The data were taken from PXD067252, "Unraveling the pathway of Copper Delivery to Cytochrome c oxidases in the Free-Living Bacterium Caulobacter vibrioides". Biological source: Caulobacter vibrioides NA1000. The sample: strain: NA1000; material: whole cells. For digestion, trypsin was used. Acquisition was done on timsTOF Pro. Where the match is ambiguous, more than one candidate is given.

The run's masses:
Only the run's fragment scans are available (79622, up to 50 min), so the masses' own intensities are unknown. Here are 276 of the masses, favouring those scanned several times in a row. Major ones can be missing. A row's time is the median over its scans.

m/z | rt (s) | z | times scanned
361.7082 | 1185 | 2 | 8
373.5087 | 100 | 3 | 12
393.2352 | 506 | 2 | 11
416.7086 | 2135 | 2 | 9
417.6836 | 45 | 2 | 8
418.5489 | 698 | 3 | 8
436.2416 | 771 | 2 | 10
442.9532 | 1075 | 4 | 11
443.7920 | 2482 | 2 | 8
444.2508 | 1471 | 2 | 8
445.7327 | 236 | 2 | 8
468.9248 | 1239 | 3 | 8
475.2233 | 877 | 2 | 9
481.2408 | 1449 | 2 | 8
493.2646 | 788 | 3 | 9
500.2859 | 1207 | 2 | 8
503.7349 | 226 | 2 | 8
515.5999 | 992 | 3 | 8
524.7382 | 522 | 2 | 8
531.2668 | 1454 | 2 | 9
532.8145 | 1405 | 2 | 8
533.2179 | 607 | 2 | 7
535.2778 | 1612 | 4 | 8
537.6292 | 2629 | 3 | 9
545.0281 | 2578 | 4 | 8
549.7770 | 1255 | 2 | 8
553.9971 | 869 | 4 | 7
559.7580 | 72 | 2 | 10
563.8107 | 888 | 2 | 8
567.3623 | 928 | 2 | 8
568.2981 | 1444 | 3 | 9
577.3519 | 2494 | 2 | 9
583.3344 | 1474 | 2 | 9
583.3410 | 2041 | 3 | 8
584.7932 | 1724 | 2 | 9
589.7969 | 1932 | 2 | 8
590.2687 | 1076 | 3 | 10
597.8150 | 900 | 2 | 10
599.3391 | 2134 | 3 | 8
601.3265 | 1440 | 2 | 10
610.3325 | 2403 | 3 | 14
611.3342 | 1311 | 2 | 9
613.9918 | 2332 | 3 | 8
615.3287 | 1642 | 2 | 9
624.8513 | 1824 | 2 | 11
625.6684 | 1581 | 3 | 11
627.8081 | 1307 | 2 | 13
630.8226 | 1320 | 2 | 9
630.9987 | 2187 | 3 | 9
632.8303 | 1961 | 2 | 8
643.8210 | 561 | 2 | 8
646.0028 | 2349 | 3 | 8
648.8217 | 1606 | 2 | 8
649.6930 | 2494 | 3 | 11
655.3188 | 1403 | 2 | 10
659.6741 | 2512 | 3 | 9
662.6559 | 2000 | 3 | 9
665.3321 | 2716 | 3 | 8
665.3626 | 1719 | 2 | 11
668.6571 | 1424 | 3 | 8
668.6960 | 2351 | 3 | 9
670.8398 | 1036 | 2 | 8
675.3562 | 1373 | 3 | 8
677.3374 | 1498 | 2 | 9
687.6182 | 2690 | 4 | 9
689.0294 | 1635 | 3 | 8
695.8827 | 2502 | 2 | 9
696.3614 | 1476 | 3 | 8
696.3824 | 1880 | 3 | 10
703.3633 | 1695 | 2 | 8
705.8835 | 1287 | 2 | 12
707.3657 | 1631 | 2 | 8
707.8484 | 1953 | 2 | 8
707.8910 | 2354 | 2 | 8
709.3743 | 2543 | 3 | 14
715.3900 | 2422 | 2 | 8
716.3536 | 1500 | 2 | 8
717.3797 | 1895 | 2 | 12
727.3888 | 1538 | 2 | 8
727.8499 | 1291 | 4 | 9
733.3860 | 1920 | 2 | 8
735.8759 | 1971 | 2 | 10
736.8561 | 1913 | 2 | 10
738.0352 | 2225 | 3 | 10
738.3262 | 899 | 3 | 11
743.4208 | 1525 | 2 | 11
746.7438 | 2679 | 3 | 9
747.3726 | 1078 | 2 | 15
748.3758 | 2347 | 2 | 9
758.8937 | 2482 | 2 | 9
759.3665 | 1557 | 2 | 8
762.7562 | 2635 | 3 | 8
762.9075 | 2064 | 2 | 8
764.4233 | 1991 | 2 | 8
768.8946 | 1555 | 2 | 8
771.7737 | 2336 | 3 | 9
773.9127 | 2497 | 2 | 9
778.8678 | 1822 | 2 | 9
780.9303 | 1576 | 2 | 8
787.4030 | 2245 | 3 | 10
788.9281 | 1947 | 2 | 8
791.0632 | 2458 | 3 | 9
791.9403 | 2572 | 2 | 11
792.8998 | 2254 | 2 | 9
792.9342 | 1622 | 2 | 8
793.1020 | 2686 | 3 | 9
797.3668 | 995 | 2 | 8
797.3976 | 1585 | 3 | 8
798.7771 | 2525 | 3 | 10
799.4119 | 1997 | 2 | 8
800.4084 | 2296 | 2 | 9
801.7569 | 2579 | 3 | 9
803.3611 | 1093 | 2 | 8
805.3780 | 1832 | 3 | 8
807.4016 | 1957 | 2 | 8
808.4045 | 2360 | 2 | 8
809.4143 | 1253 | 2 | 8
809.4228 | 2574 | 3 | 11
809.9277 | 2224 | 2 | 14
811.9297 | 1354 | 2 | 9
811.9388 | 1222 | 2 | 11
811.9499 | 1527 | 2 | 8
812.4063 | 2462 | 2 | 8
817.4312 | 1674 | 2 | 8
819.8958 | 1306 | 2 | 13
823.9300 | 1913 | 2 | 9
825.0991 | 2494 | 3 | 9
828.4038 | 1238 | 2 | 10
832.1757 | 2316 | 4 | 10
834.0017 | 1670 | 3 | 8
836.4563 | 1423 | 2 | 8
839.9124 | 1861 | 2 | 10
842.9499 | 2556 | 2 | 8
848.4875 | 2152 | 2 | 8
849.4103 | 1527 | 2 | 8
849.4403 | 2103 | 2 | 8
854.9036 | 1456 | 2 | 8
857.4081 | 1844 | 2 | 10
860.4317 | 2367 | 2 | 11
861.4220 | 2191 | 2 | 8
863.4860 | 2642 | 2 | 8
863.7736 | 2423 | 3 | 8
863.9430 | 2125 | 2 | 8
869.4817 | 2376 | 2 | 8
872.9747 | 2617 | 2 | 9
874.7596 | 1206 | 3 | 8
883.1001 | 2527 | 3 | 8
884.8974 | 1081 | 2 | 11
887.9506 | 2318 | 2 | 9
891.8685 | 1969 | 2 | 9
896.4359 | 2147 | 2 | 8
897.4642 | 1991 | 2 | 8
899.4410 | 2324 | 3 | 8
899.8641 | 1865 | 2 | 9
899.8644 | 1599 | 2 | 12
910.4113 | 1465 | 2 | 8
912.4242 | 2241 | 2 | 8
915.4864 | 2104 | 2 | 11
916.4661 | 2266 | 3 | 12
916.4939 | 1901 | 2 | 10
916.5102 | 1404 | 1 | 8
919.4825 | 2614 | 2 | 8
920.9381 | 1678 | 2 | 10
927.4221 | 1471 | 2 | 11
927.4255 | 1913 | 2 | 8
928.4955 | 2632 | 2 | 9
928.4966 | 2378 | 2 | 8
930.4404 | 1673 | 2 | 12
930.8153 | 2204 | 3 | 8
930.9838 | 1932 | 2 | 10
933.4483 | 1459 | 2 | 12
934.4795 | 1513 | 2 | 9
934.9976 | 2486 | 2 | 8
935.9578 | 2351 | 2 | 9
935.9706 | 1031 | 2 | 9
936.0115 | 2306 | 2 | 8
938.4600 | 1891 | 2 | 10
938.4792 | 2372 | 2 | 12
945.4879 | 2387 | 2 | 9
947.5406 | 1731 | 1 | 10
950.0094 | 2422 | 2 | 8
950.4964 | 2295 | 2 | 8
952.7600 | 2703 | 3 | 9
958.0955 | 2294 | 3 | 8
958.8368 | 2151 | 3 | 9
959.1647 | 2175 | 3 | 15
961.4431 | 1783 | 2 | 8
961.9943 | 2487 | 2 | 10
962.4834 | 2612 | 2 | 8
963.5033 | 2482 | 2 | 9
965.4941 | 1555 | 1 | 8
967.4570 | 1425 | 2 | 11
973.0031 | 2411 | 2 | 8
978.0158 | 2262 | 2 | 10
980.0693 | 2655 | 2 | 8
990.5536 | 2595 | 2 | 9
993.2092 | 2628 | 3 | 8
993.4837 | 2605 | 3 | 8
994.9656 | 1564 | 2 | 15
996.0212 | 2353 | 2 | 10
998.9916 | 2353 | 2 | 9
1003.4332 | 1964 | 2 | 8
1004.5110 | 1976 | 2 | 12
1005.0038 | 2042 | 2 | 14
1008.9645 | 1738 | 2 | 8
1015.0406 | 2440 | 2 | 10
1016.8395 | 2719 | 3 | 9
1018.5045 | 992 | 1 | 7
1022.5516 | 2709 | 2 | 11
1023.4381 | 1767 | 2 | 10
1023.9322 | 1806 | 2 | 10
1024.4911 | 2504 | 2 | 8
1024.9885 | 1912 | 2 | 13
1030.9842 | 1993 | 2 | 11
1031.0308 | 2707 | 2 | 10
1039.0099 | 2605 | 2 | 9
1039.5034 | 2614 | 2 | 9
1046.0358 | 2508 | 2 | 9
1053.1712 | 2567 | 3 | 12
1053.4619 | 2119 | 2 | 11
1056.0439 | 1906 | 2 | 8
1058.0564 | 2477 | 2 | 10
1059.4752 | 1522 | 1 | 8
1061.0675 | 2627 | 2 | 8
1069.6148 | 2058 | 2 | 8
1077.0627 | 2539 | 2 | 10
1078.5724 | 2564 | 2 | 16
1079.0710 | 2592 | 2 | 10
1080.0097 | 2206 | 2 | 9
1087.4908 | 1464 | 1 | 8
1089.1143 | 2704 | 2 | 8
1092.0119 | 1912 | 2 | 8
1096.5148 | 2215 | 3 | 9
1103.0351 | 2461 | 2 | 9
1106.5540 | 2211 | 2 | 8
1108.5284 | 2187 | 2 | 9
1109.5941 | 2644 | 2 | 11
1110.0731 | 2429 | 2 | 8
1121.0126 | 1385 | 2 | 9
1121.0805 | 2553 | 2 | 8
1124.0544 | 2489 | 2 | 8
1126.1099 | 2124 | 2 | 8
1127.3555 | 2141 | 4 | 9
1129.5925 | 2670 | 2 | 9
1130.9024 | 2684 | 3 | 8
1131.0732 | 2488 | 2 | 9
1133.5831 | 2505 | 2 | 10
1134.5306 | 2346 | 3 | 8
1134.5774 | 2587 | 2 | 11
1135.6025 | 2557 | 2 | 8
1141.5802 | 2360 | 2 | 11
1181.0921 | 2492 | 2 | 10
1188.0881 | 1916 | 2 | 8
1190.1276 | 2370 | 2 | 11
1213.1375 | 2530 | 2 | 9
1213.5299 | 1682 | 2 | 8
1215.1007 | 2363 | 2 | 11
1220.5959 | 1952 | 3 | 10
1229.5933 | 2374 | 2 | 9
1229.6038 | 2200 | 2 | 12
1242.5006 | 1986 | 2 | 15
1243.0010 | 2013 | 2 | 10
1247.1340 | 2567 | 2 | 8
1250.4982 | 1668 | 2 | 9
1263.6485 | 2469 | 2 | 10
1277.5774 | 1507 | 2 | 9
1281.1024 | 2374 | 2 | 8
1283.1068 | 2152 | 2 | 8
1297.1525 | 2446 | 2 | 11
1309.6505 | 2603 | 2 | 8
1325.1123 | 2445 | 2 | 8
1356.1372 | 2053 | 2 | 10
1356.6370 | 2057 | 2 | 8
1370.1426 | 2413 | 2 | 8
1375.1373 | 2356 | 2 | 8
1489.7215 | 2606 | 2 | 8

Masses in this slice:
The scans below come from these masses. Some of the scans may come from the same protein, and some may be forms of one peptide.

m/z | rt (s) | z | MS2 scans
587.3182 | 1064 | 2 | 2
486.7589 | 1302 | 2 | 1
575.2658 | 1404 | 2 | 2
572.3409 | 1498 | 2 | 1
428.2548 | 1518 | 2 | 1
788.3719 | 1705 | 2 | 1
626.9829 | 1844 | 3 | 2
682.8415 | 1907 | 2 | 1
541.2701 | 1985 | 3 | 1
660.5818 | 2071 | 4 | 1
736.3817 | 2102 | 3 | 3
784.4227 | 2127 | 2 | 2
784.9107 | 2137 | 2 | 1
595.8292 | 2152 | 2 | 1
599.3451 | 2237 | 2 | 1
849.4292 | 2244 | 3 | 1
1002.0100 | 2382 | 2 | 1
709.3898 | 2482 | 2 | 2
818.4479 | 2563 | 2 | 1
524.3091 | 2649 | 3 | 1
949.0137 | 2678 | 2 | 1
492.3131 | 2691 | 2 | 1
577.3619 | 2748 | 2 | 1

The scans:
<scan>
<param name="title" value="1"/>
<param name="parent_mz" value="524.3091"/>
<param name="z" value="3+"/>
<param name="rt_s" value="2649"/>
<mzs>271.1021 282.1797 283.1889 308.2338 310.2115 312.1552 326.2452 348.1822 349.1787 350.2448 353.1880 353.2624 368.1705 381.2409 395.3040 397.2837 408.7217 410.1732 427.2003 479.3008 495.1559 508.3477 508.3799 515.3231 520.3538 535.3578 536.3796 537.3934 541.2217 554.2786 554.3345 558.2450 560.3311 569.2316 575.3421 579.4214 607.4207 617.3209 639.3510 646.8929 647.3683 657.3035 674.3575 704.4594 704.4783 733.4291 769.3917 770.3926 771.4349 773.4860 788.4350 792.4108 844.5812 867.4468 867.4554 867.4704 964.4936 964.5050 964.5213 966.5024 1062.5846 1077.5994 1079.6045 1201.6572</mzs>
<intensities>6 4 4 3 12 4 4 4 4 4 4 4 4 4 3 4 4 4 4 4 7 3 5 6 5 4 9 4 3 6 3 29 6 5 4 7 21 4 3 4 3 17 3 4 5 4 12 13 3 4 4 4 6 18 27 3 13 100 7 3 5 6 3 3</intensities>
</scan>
Putative peptide: APLVLLPPLVMHDR - 99%
From: Methyltransferase (CCNA_02199, A0A0H3C9T1)
Interpreted peaks: b3 282.1797 | PLV internal 310.2115 | LVL internal 326.2452 | y3-NH3 410.1732 | y3 427.2003 | PLVLL internal 536.3796 | y4-NH3 541.2217 | y4 558.2450 | a6 579.4214 | b6 607.4207 | y5 657.3035 | b7 704.4783 | y6 770.3926 | y7 867.4468 | y8 964.5050 | y9 1077.5994

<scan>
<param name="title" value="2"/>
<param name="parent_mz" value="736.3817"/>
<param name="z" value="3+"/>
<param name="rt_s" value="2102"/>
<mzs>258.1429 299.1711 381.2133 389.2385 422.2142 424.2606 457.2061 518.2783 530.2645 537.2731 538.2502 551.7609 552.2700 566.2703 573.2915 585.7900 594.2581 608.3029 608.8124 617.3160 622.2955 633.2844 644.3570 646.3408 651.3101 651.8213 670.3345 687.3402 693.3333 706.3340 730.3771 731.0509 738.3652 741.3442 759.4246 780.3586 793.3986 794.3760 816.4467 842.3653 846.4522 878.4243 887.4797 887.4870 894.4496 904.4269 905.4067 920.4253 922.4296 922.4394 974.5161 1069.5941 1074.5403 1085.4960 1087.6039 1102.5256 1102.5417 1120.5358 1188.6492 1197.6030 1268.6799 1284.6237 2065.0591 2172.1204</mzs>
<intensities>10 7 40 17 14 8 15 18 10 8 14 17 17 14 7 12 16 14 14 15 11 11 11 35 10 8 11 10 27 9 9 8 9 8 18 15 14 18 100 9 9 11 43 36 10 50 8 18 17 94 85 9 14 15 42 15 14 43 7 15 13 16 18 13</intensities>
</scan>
Putative peptide: AAENAHVTQPTLSAGIQELEK - 99%
From: LysR-family transcriptional regulator (CCNA_03811, A0A0H3CCL0)
Interpreted peaks: y2-H2O 258.1429 | GIQ internal 299.1711 | y3 389.2385 | NAHV internal 422.2142 | b5 457.2061 | y4 518.2783 | b11-H2O 2+ 551.7609 | a6 566.2703 | b6 594.2581 | b12-H2O 2+ 608.3029 | b12 2+ 617.3160 | y5 646.3408 | b13-H2O 2+ 651.8213 | b14-H2O 2+ 687.3402 | b7 693.3333 | prec-H2O 3+ 730.3771 | y6 759.4246 | b8 794.3760 | y7 816.4467 | y8 887.4797 | a9 894.4496 | b9-H2O 904.4269 | b9-NH3 905.4067 | b9 922.4394 | y9 974.5161 | y10-H2O 1069.5941 | y10 1087.6039 | b11-H2O 1102.5256 | b11 1120.5358 | y11 1188.6492 | y12-NH3 1268.6799 | y19 2065.0591

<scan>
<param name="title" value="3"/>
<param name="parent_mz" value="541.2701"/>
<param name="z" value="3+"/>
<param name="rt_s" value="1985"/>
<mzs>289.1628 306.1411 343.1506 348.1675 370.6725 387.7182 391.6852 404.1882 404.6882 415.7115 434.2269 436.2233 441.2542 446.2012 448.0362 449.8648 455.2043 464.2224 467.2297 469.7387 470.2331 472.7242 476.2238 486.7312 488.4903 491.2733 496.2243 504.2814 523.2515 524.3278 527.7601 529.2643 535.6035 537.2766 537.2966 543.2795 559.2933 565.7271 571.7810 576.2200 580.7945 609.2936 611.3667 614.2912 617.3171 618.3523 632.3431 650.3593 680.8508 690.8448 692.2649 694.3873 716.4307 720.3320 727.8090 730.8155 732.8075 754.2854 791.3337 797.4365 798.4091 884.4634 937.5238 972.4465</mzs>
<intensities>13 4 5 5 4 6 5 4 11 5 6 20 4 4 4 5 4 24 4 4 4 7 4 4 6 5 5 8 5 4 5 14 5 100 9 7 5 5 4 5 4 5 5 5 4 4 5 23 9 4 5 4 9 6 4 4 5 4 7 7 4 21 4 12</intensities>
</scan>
Putative peptide: DKEVHESFLTFGGR - 99%
From: TonB-dependent maltose outer membrane transporter malA (malA, A0A0H3C8W8)
Interpreted peaks: y3 289.1628 | b7-H2O 2+ 404.1882 | y8-NH3 2+ 434.2269 | y4 436.2233 | b8 2+ 486.7312 | prec-NH3 3+ 535.6035 | y5 537.2766 | b5 609.2936 | y6-H2O 632.3431 | y6 650.3593 | b6-H2O 720.3320 | y7 797.4365 | y8 884.4634 | b8 972.4465

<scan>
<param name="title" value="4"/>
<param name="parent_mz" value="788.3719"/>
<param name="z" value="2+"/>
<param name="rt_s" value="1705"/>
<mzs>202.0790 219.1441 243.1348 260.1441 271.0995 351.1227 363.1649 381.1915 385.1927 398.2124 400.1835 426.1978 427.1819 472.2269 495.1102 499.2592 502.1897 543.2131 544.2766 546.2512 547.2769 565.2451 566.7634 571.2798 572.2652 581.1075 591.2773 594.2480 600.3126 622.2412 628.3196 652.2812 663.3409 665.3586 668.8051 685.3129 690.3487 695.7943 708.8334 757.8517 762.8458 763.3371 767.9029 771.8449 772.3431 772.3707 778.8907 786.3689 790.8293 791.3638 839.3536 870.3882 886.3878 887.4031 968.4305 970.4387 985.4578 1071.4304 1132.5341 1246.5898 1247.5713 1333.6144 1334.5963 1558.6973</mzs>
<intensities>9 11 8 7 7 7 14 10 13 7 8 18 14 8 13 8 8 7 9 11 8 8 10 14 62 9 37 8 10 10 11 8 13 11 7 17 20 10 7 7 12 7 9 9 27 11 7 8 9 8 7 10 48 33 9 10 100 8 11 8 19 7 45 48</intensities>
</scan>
Putative peptide: ELSNFVNSNSSSYK - 99%
From: TonB-dependent maltose outer membrane transporter malA (malA, A0A0H3C8W8)
Interpreted peaks: b2 243.1348 | b4-H2O 426.1978 | b4-NH3 427.1819 | y10 2+ 566.7634 | y5 571.2798 | b5 591.2773 | y6 685.3129 | b6 690.3487 | y7 772.3431 | b7-H2O 786.3689 | y8 886.3878 | y9-NH3 968.4305 | y9 985.4578 | y10 1132.5341 | y11 1246.5898 | y12 1333.6144

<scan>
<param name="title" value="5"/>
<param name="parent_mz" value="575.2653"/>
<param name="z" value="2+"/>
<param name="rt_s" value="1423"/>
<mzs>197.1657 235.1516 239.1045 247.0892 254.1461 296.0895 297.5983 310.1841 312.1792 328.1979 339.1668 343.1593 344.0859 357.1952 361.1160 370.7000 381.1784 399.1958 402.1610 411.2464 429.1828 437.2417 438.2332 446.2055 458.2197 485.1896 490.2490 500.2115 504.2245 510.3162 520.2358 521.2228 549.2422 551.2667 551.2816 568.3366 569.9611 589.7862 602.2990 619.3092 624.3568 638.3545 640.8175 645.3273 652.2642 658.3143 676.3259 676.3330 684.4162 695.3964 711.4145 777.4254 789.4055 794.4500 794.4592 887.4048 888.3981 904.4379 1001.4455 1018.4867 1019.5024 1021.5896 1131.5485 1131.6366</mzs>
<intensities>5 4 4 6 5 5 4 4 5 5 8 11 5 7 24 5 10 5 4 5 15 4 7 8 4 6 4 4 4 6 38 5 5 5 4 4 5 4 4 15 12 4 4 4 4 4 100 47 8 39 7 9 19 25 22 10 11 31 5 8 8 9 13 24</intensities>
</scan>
Putative peptide: MNDLGVTEDR - 99%
From: Methyltransferase (CCNA_02199, A0A0H3C9T1)
Interpreted peaks: NDL internal 343.1593 | b3-NH3 344.0859 | b3 361.1160 | y3-NH3 402.1610 | y4 520.2358 | y5 619.3092 | y6-H2O 658.3143 | y6 676.3259 | y7 789.4055 | y8-NH3 887.4048 | y8 904.4379 | y9-NH3 1001.4455 | y9 1018.4867

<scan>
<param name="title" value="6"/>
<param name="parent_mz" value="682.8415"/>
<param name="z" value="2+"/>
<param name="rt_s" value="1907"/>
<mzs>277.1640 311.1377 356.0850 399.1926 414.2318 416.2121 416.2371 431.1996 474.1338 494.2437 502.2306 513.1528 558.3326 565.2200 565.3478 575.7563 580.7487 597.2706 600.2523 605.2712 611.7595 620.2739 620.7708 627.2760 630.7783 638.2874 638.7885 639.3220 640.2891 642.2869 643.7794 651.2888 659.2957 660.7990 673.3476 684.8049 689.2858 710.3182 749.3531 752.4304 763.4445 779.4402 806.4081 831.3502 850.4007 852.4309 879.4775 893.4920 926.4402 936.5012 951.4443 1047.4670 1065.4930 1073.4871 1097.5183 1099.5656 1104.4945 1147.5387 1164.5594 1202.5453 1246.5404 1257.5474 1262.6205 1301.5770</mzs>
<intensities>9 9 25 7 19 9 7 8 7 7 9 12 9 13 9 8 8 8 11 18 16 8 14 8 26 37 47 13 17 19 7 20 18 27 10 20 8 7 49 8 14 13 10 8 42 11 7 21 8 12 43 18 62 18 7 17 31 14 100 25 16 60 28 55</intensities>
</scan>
Putative peptide: TVVNTTFYYEK - 99%
From: TonB-dependent maltose outer membrane transporter malA (malA, A0A0H3C8W8)
Interpreted peaks: b4 414.2318 | VNTT internal 416.2121 | y5 749.3531 | y6 850.4007 | y7 951.4443 | y8 1065.4930 | y9-NH3 1147.5387 | y9 1164.5594

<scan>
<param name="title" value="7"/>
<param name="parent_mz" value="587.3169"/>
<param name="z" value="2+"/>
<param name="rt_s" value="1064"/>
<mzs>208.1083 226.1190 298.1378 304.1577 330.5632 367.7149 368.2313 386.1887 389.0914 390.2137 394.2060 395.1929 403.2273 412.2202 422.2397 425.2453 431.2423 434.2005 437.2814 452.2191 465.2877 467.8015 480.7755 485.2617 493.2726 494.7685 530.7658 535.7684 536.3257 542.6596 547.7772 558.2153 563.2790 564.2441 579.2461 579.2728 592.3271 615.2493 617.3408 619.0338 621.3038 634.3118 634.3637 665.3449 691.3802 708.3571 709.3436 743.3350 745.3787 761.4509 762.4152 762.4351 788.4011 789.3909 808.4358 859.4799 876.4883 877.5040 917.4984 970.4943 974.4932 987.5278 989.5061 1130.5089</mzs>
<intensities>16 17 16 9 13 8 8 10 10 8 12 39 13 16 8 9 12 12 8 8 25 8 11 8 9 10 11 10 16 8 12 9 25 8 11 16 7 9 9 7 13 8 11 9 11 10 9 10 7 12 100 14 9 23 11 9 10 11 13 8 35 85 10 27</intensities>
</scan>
Putative peptide: AKPAPAPEPQPA - 99%
From: Major facilitator superfamily transporter (CCNA_01340, A0A0H3C939)
Interpreted peaks: PQ internal 226.1190 | y3-NH3 298.1378 | b4 368.2313 | y4-NH3 395.1929 | y4 412.2202 | b5 465.2877 | b10-H2O 2+ 485.2617 | b6 536.3257 | y7 709.3436 | b8-NH3 745.3787 | b8 762.4152 | y8-H2O 788.4011 | y8-NH3 789.3909 | b9 859.4799 | b10-NH3 970.4943 | y10 974.4932 | b10 987.5278

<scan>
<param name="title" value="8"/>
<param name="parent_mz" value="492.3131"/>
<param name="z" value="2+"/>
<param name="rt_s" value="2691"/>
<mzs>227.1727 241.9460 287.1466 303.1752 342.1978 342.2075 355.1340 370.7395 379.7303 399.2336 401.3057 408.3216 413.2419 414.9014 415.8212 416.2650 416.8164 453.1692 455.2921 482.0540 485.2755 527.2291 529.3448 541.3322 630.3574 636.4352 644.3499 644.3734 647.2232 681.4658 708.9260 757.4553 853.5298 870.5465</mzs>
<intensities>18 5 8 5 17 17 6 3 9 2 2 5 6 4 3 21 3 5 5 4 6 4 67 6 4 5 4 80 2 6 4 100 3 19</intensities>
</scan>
Putative peptide: LLLDILAGR - 90%
From: LacI-family transcriptional regulator (CCNA_01699, A0A0H3CA26)
Interpreted peaks: b2 227.1727 | y3 303.1752 | y4-NH3 399.2336 | DILA internal 413.2419 | y4 416.2650 | b4 455.2921 | y5 529.3448 | y6 644.3734 | b6 681.4658 | y7 757.4553 | y8-NH3 853.5298 | y8 870.5465

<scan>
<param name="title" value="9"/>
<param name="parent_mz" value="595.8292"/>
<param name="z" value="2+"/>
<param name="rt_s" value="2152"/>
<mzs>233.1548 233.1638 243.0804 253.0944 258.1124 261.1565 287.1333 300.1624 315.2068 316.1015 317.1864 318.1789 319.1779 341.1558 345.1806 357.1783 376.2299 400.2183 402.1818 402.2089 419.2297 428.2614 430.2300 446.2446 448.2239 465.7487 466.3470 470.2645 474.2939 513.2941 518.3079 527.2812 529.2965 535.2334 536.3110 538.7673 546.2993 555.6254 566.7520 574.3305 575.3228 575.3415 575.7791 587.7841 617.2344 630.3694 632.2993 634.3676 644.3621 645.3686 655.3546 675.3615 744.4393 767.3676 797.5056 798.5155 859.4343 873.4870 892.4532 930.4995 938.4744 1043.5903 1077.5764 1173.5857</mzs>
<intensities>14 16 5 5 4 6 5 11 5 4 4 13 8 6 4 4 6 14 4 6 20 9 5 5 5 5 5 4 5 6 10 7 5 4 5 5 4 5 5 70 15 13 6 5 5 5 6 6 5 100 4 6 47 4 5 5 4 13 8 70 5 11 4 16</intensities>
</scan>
Putative peptide: FLGEVAGLSAAR - 99%
From: TonB-dependent maltose outer membrane transporter malA (malA, A0A0H3C8W8)
Interpreted peaks: a2 233.1638 | b2 261.1565 | y3-NH3 300.1624 | b3 318.1789 | GEVA internal 357.1783 | y10 2+ 465.7487 | y11-H2O 2+ 513.2941 | b5 546.2993 | y6 574.3305 | y7 645.3686 | y8 744.4393 | y9 873.4870 | y10 930.4995 | y11 1043.5903

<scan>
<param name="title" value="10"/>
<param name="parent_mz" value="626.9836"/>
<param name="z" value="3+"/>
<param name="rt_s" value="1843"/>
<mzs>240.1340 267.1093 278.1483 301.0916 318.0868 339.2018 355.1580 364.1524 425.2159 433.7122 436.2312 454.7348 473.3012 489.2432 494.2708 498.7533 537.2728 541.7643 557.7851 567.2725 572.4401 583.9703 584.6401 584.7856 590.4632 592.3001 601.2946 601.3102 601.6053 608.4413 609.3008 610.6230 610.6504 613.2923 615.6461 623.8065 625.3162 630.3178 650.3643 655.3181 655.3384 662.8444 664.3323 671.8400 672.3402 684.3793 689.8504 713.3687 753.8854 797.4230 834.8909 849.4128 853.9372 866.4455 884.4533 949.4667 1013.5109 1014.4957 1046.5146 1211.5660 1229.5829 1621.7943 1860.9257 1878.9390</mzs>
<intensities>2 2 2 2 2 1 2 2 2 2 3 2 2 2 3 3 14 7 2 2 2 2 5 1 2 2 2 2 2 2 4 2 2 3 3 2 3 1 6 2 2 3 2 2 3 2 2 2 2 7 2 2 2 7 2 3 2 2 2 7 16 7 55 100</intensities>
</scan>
Compared with scan 3, this peptide measures about 257.14 Da heavier. Recurring here: that scan's y4, y5, y6, y7 and y8. Shifted by that mass: that scan's b5 to 866.4455 (b7 here), b8 to 1229.5829 (b10 here).
Putative peptide: EKDKEVHESFLTFGGR - 99%
From: TonB-dependent maltose outer membrane transporter malA (malA, A0A0H3C8W8)
Interpreted peaks: b2-H2O 240.1340 | b3-H2O 355.1580 | ESF internal 364.1524 | b7-NH3 2+ 425.2159 | y4 436.2312 | b8-H2O 2+ 489.2432 | KEVH internal 494.2708 | y5 537.2728 | b9 2+ 541.7643 | y10-NH3 2+ 567.2725 | y15 3+ 583.9703 | b5-NH3 613.2923 | y11 2+ 625.3162 | b5 630.3178 | y6 650.3643 | b11 2+ 671.8400 | b11 2+ 13C 672.3402 | y12 2+ 689.8504 | y13 2+ 753.8854 | y7 797.4230 | b7-NH3 849.4128 | b7 866.4455 | y8 884.4533 | y9 1013.5109 | b10-H2O 1211.5660 | b10 1229.5829 | y14 1621.7943 | prec 1878.9390

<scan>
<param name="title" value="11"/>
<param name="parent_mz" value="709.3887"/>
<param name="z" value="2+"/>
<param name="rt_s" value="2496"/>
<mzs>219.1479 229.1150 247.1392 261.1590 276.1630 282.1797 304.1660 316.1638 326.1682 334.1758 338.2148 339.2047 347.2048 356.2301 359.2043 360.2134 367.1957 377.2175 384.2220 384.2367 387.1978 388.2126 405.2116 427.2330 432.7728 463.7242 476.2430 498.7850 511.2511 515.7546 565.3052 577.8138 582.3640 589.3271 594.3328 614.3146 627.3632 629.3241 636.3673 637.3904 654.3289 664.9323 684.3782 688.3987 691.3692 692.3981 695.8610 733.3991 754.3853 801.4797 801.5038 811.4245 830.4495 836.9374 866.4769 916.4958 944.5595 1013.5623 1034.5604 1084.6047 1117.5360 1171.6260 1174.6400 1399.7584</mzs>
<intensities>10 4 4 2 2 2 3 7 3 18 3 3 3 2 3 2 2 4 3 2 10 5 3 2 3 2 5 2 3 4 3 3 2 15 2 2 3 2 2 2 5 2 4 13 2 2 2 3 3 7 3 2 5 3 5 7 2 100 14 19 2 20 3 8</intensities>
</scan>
Putative peptide: VFSAPDLVLEATR - 99%
From: LacI-family transcriptional regulator (CCNA_01699, A0A0H3CA26)
Interpreted peaks: a2 219.1479 | b2 247.1392 | y2 276.1630 | b3-H2O 316.1638 | PDL internal 326.1682 | b3 334.1758 | y3 347.2048 | a4 377.2175 | b4-H2O 387.1978 | b4 405.2116 | y4 476.2430 | y11-NH3 2+ 577.8138 | y5 589.3271 | y6 688.3987 | y7 801.4797 | b8-H2O 811.4245 | y8 916.4958 | y9 1013.5623 | y10 1084.6047 | y11 1171.6260
Probable second peptide in the scan: QVGVPALVVFM(+15.99)NK (2+, m/z 709.39): b4 384.2220 | y5 654.3289 | y7 866.4769 | y9 1034.5604

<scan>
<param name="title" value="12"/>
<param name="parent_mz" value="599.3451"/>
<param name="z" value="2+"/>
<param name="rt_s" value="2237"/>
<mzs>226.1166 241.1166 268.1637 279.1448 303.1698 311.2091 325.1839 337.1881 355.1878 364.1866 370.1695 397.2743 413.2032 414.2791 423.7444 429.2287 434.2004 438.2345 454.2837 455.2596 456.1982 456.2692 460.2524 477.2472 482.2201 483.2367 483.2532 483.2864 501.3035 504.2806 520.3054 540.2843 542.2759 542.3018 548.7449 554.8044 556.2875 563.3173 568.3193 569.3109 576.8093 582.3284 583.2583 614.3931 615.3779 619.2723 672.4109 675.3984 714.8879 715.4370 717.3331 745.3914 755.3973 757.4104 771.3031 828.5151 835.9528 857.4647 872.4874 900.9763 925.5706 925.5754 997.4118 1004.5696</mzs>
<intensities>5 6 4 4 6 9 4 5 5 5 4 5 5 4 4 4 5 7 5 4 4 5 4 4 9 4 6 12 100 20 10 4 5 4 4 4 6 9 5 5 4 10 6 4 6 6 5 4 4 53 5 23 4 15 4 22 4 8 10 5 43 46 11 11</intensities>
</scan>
Putative peptide: GTNPITIPGLSK - 99%
From: TonB-dependent maltose outer membrane transporter malA (malA, A0A0H3C8W8)
Interpreted peaks: IPG internal 268.1637 | NPI internal 325.1839 | b4 370.1695 | y9-H2O 2+ 454.2837 | a5 455.2596 | b5 483.2532 | y5-H2O 483.2864 | y5 501.3035 | y10 2+ 520.3054 | y6 614.3931 | y7 715.4370 | y8 828.5151 | y9 925.5706

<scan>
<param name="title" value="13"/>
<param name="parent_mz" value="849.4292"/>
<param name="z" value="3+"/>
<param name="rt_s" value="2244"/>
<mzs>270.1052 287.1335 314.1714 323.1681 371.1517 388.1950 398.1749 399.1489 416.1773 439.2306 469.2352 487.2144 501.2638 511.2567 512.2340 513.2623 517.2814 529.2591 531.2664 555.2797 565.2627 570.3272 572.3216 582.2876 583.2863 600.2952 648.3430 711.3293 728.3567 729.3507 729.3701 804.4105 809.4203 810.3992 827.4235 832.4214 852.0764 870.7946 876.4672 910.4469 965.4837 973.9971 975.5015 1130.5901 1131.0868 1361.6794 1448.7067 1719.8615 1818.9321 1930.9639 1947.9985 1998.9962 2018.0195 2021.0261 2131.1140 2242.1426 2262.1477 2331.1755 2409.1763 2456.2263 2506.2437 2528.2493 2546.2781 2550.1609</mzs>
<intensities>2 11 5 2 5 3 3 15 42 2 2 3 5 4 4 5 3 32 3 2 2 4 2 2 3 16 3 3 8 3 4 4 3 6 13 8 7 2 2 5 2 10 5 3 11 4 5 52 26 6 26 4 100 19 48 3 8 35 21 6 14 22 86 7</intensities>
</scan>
Putative peptide: no reliable match

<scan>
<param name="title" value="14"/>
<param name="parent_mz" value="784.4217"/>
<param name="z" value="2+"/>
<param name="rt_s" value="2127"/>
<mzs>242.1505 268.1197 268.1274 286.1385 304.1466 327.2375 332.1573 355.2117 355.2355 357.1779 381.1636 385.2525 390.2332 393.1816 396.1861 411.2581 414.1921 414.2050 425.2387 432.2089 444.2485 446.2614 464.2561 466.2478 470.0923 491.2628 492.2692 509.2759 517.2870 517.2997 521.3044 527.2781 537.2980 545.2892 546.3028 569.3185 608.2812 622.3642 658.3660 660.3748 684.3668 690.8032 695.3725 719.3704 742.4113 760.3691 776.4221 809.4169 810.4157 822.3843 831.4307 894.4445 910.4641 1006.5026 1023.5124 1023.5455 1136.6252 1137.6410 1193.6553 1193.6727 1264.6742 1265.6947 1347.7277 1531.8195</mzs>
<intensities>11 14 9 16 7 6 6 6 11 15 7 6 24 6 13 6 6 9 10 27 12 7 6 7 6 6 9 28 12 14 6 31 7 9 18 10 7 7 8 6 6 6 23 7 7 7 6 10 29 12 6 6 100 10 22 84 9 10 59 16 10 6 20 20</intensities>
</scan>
Putative peptide: TTTAGLITNGTFSGVK - 99%
From: TonB-dependent maltose outer membrane transporter malA (malA, A0A0H3C8W8)
Interpreted peaks: AGL internal 242.1505 | b3-H2O 286.1385 | b3 304.1466 | AGLI internal 355.2355 | b4-H2O 357.1779 | y4 390.2332 | b5-H2O 414.1921 | b5 432.2089 | a6 517.2997 | b6-H2O 527.2781 | y5 537.2980 | b6 545.2892 | b7 658.3660 | y7 695.3725 | y8 809.4169 | y9 910.4641 | y10-NH3 1006.5026 | y10 1023.5455 | y11 1136.6252 | y12 1193.6553 | y13 1264.6742 | y14-H2O 1347.7277

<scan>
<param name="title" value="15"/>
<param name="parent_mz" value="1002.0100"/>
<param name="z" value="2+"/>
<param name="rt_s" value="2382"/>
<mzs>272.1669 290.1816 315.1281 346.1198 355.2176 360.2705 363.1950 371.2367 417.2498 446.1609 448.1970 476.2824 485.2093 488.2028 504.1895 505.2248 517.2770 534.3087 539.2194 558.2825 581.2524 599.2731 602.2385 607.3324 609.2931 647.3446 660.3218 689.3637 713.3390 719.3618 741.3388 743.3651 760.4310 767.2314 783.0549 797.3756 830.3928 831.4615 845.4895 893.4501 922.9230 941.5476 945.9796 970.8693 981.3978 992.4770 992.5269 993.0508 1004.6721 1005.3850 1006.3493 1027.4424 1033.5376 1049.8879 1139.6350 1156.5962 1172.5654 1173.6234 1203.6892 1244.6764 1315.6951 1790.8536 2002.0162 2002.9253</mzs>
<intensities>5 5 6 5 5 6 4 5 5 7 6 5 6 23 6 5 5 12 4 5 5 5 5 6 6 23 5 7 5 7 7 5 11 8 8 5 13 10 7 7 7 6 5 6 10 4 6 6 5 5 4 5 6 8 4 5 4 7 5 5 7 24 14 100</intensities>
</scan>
Putative peptide: DETAASLAAENVALNGLTSR - 99%
From: Methyltransferase (CCNA_02199, A0A0H3C9T1)
Interpreted peaks: AEN internal 315.1281 | b3 346.1198 | y3 363.1950 | y4 476.2824 | b5 488.2028 | y6 647.3446 | b8-H2O 741.3388 | y7 760.4310 | b9 830.3928 | y8 831.4615 | y11-NH3 1156.5962 | b12 1172.5654 | y11 1173.6234 | y12 1244.6764 | y13 1315.6951

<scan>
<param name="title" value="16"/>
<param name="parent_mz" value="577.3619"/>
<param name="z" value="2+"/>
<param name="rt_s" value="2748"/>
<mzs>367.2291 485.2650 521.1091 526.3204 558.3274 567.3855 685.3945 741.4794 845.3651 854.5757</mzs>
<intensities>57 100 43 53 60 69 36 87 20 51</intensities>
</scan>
Putative peptide: LADILSLLAPK - 90%
From: Methyltransferase (CCNA_02199, A0A0H3C9T1)
Interpreted peaks: b5 526.3204 | y7 741.4794 | y8 854.5757

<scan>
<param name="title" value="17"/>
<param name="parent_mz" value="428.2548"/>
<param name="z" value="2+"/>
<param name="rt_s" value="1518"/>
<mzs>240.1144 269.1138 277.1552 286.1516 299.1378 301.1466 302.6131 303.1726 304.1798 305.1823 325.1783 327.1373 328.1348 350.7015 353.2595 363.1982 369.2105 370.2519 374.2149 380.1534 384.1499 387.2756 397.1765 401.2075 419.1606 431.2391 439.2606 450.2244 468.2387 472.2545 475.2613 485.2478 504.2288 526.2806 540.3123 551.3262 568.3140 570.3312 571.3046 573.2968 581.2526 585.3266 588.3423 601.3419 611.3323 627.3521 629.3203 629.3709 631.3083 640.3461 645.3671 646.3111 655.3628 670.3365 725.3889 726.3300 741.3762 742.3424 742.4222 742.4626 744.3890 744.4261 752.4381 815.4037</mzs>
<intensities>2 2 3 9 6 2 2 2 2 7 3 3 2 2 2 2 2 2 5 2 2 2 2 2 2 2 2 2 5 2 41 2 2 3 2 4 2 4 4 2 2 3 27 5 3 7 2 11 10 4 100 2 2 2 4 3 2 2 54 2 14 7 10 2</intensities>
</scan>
Putative peptide: LPGLTAQR - 99%
From: TonB-dependent maltose outer membrane transporter malA (malA, A0A0H3C8W8)
Interpreted peaks: y2-NH3 286.1516 | y2 303.1726 | y7-NH3 2+ 363.1982 | PGLT internal 369.2105 | y3 374.2149 | y4 475.2613 | y5-H2O 570.3312 | y5 588.3423 | y6-H2O 627.3521 | y6 645.3671 | y7-NH3 725.3889 | y7 742.4222

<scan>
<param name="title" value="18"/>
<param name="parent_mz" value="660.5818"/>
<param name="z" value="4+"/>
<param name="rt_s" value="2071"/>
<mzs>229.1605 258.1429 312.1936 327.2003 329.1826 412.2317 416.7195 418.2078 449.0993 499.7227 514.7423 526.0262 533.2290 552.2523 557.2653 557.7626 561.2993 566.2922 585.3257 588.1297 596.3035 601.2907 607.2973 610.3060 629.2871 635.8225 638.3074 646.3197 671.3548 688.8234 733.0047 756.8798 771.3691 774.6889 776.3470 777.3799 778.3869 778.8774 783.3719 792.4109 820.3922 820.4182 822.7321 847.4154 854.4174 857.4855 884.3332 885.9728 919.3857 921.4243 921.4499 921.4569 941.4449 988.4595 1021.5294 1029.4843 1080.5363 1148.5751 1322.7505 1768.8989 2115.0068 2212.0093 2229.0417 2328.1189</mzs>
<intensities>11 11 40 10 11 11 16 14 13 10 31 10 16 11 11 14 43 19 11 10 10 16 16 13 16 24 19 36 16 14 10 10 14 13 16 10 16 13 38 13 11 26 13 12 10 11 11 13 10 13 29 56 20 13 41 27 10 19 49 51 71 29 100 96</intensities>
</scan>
Putative peptide: TPIVNGC(+57.02)EFRPGLAVSSAHIDNER - 99%
From: LacI-family transcriptional regulator (CCNA_01699, A0A0H3CA26)
Interpreted peaks: AVS internal 258.1429 | b3 312.1936 | IVN internal 327.2003 | y3 418.2078 | y9 2+ 514.7423 | y4 533.2290 | y5-NH3 629.2871 | y5 646.3197 | b14 2+ 756.8798 | y6 783.3719 | y7 854.4174 | y8 941.4449 | y18 2+ 1029.4843 | y16 1768.8989 | y19 2115.0068 | y20-NH3 2212.0093 | y20 2229.0417 | y21 2328.1189

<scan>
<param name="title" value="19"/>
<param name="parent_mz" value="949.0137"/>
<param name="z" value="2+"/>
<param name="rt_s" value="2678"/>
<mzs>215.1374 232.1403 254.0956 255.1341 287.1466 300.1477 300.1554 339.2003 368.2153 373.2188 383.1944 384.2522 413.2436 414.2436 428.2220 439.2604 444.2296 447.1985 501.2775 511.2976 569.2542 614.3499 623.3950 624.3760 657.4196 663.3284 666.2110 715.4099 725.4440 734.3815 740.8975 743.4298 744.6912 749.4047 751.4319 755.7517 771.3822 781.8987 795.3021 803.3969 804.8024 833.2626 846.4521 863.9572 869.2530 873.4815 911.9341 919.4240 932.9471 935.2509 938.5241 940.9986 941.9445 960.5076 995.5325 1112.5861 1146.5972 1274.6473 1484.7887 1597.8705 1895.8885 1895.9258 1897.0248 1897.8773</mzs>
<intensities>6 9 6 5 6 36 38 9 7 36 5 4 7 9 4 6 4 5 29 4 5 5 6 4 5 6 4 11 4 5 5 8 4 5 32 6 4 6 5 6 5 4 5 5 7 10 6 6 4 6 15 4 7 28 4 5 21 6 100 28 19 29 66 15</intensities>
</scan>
Putative peptide: GIELPLQWSSATLQPTR - 99%
From: TonB-dependent maltose outer membrane transporter malA (malA, A0A0H3C8W8)
Interpreted peaks: TL internal 215.1374 | b3 300.1554 | PLQ internal 339.2003 | y3 373.2188 | b4 413.2436 | y4 501.2775 | y6 715.4099 | y13-NH3 2+ 734.3815 | b7 751.4319 | y15 2+ 863.9572 | y8 873.4815 | y9 960.5076 | y10 1146.5972 | y11 1274.6473 | y13 1484.7887 | y14 1597.8705 | prec 1897.0248

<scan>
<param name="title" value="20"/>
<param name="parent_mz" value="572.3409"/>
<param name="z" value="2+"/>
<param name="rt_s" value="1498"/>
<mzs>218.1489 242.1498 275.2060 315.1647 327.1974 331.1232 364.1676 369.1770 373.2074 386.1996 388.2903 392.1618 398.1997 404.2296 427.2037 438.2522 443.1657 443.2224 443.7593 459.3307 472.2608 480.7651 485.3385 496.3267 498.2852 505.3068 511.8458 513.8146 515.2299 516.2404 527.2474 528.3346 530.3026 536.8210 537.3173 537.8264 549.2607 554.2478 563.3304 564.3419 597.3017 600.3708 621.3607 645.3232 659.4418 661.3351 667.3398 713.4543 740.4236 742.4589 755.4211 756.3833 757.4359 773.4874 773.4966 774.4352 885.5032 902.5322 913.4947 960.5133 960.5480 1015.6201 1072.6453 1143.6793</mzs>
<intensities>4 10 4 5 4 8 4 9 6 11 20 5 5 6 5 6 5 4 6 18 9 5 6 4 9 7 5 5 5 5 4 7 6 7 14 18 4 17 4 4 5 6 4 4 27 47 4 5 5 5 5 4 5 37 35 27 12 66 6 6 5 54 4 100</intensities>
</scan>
Putative peptide: AGLENSIALKK - 50%; AGIENSIALKK - 50%
The sequence fits with Ile and with Leu.
From: TonB-dependent maltose outer membrane transporter malA (malA, A0A0H3C8W8)
Interpreted peaks for the leading candidate: b3 242.1498 | y2 275.2060 | NSI internal 315.1647 | ENS internal 331.1232 | y3 388.2903 | y4 459.3307 | y10 2+ 536.8210 | b6-H2O 554.2478 | prec-H2O 2+ 563.3304 | y6 659.4418 | b7-H2O 667.3398 | b8 756.3833 | y7 773.4874 | y8-NH3 885.5032 | y8 902.5322 | y9 1015.6201 | y10 1072.6453 | prec 1143.6793

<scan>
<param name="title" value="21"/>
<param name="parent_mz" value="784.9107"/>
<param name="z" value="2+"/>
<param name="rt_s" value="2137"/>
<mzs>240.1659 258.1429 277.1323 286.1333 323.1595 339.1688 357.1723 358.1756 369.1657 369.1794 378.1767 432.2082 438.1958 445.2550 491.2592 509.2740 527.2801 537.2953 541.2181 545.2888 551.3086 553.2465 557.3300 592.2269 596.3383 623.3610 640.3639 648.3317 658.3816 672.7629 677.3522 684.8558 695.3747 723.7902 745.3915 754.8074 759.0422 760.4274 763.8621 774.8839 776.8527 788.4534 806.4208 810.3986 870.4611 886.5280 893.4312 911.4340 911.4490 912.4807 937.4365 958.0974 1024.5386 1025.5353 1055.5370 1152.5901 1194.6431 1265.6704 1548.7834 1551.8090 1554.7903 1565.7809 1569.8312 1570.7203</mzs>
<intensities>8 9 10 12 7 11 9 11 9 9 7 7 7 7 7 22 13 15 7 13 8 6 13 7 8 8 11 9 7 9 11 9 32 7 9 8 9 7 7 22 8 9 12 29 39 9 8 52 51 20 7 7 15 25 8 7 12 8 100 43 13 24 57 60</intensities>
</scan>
Relative to scan 14, the neutral mass is about 0.98 Da heavier. The peaks in common include scan 14's b5, b6, b7, y5 and y7. Moved by the same mass: scan 14's y8 to 810.3986, y9 to 911.4490, y10 to 1024.5386, y12 to 1194.6431, y13 to 1265.6704.
Putative peptide: TTTAGLITN(+0.98)GTFSGVK - 99%
From: TonB-dependent maltose outer membrane transporter malA (malA, A0A0H3C8W8)
Interpreted peaks: b4-H2O 357.1723 | b5 432.2082 | b6-H2O 527.2801 | y5 537.2953 | b6 545.2888 | b7-H2O 640.3639 | b7 658.3816 | y7-H2O 677.3522 | y7 695.3747 | y8 810.3986 | y9-H2O 893.4312 | y9 911.4490 | y10 1024.5386 | y12 1194.6431 | y13 1265.6704

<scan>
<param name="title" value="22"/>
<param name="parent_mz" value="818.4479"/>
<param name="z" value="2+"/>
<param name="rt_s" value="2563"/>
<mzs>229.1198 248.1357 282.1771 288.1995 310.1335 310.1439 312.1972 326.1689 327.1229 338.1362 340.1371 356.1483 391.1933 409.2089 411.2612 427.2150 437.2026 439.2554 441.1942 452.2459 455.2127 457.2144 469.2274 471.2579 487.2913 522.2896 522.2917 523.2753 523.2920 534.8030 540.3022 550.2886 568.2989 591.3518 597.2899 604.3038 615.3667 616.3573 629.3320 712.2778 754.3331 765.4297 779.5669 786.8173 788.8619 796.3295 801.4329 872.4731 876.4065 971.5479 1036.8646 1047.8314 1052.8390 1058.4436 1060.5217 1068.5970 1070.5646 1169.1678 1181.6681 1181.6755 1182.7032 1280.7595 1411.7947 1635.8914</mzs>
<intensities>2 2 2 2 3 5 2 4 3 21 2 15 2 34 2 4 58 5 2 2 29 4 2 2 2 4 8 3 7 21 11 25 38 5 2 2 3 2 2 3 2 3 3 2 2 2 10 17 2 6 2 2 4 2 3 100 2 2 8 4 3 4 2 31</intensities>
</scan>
Putative peptide: EPEVIPVAWQQALR - 99%
From: Transmembrane protein (PGPGW) (CCNA_03461, A0A0H3CBN4)
Interpreted peaks: EV internal 229.1198 | y2 288.1995 | PEV internal 326.1689 | b3-H2O 338.1362 | b3 356.1483 | b4-H2O 437.2026 | PEVI internal 439.2554 | b4 455.2127 | y4 487.2913 | y9 2+ 534.8030 | a5 540.3022 | b5-H2O 550.2886 | b5 568.2989 | y10 2+ 591.3518 | y5 615.3667 | y6 801.4329 | y7 872.4731 | y8 971.5479 | y9 1068.5970 | y10 1181.6755 | y11 1280.7595 | prec 1635.8914

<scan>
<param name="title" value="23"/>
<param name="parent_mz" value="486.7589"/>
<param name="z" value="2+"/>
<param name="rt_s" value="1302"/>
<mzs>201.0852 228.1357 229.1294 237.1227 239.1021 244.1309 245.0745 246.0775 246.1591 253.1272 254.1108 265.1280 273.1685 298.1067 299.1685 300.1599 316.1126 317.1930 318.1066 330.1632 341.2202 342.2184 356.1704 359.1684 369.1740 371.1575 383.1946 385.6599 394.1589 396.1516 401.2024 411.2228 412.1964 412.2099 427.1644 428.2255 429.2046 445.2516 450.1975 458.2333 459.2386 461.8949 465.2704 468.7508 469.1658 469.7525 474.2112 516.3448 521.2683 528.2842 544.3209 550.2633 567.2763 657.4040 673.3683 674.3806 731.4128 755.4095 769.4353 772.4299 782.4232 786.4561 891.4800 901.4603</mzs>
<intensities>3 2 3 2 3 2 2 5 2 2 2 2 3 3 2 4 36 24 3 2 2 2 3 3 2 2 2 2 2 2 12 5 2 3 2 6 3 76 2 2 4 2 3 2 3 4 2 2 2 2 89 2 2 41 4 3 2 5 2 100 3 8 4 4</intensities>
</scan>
Putative peptide: AEDLVQAAR - 99%
From: LysR-family transcriptional regulator (CCNA_03811, A0A0H3CCL0)
Interpreted peaks: b2 201.0852 | VQ internal 228.1357 | y2-NH3 229.1294 | ED internal 245.0745 | y2 246.1591 | b3-H2O 298.1067 | VQA internal 299.1685 | b3 316.1126 | y3 317.1930 | LVQ internal 341.2202 | a4 401.2024 | y4-NH3 428.2255 | b4 429.2046 | y4 445.2516 | y5 544.3209 | y6 657.4040 | y7-NH3 755.4095 | y7 772.4299 | y8 901.4603

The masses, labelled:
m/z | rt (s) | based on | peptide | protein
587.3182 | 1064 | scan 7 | AKPAPAPEPQPA | Major facilitator superfamily transporter (A0A0H3C939)
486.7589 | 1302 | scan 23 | AEDLVQAAR | LysR-family transcriptional regulator (A0A0H3CCL0)
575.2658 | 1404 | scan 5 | MNDLGVTEDR | Methyltransferase (A0A0H3C9T1)
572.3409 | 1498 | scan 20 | AGLENSIALKK (I or L uncertain) | malA
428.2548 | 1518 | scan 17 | LPGLTAQR | malA
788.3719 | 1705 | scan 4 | ELSNFVNSNSSSYK | malA
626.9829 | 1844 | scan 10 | EKDKEVHESFLTFGGR | malA
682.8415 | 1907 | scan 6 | TVVNTTFYYEK | malA
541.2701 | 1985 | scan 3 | DKEVHESFLTFGGR | malA
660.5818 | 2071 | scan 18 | TPIVNGC(+57.02)EFRPGLAVSSAHIDNER | LacI-family transcriptional regulator (A0A0H3CA26)
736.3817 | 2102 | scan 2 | AAENAHVTQPTLSAGIQELEK | LysR-family transcriptional regulator (A0A0H3CCL0)
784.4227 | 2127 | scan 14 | TTTAGLITNGTFSGVK | malA
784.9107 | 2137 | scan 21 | TTTAGLITN(+0.98)GTFSGVK | malA
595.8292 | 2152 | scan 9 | FLGEVAGLSAAR | malA
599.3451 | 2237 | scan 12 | GTNPITIPGLSK | malA
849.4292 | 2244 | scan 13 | not assigned | -
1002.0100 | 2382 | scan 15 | DETAASLAAENVALNGLTSR | Methyltransferase (A0A0H3C9T1)
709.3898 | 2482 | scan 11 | VFSAPDLVLEATR | LacI-family transcriptional regulator (A0A0H3CA26)
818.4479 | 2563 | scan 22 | EPEVIPVAWQQALR | Transmembrane protein (PGPGW) (A0A0H3CBN4)
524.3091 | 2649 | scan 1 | APLVLLPPLVMHDR | Methyltransferase (A0A0H3C9T1)
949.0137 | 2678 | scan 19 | GIELPLQWSSATLQPTR | malA
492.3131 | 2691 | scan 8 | LLLDILAGR | LacI-family transcriptional regulator (A0A0H3CA26)
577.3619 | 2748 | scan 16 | LADILSLLAPK | Methyltransferase (A0A0H3C9T1)

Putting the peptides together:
- Scans 1, 5, 15 and 16: 4 peptides of Methyltransferase (CCNA_02199, A0A0H3C9T1). These scans cover residues 1-10, 75-94, 173-183 and 213-226 of its 247 residues.
- Scans 2 and 23: 2 peptides of LysR-family transcriptional regulator (CCNA_03811, A0A0H3CCL0). These scans cover residues 24-44 and 78-86 of its 300 residues.
- Scans 3, 4, 6, 9, 10, 12, 14, 17, 19, 20 and 21: 10 peptides of TonB-dependent maltose outer membrane transporter malA (malA, A0A0H3C8W8). These scans cover residues 54-64, 93-100, 303-335, 484-499, 716-729, 803-825 and 840-851 of its 921 residues.
- Scans 8, 11 and 18: 3 peptides of LacI-family transcriptional regulator (CCNA_01699, A0A0H3CA26). These scans cover residues 21-33, 141-164 and 303-311 of its 335 residues.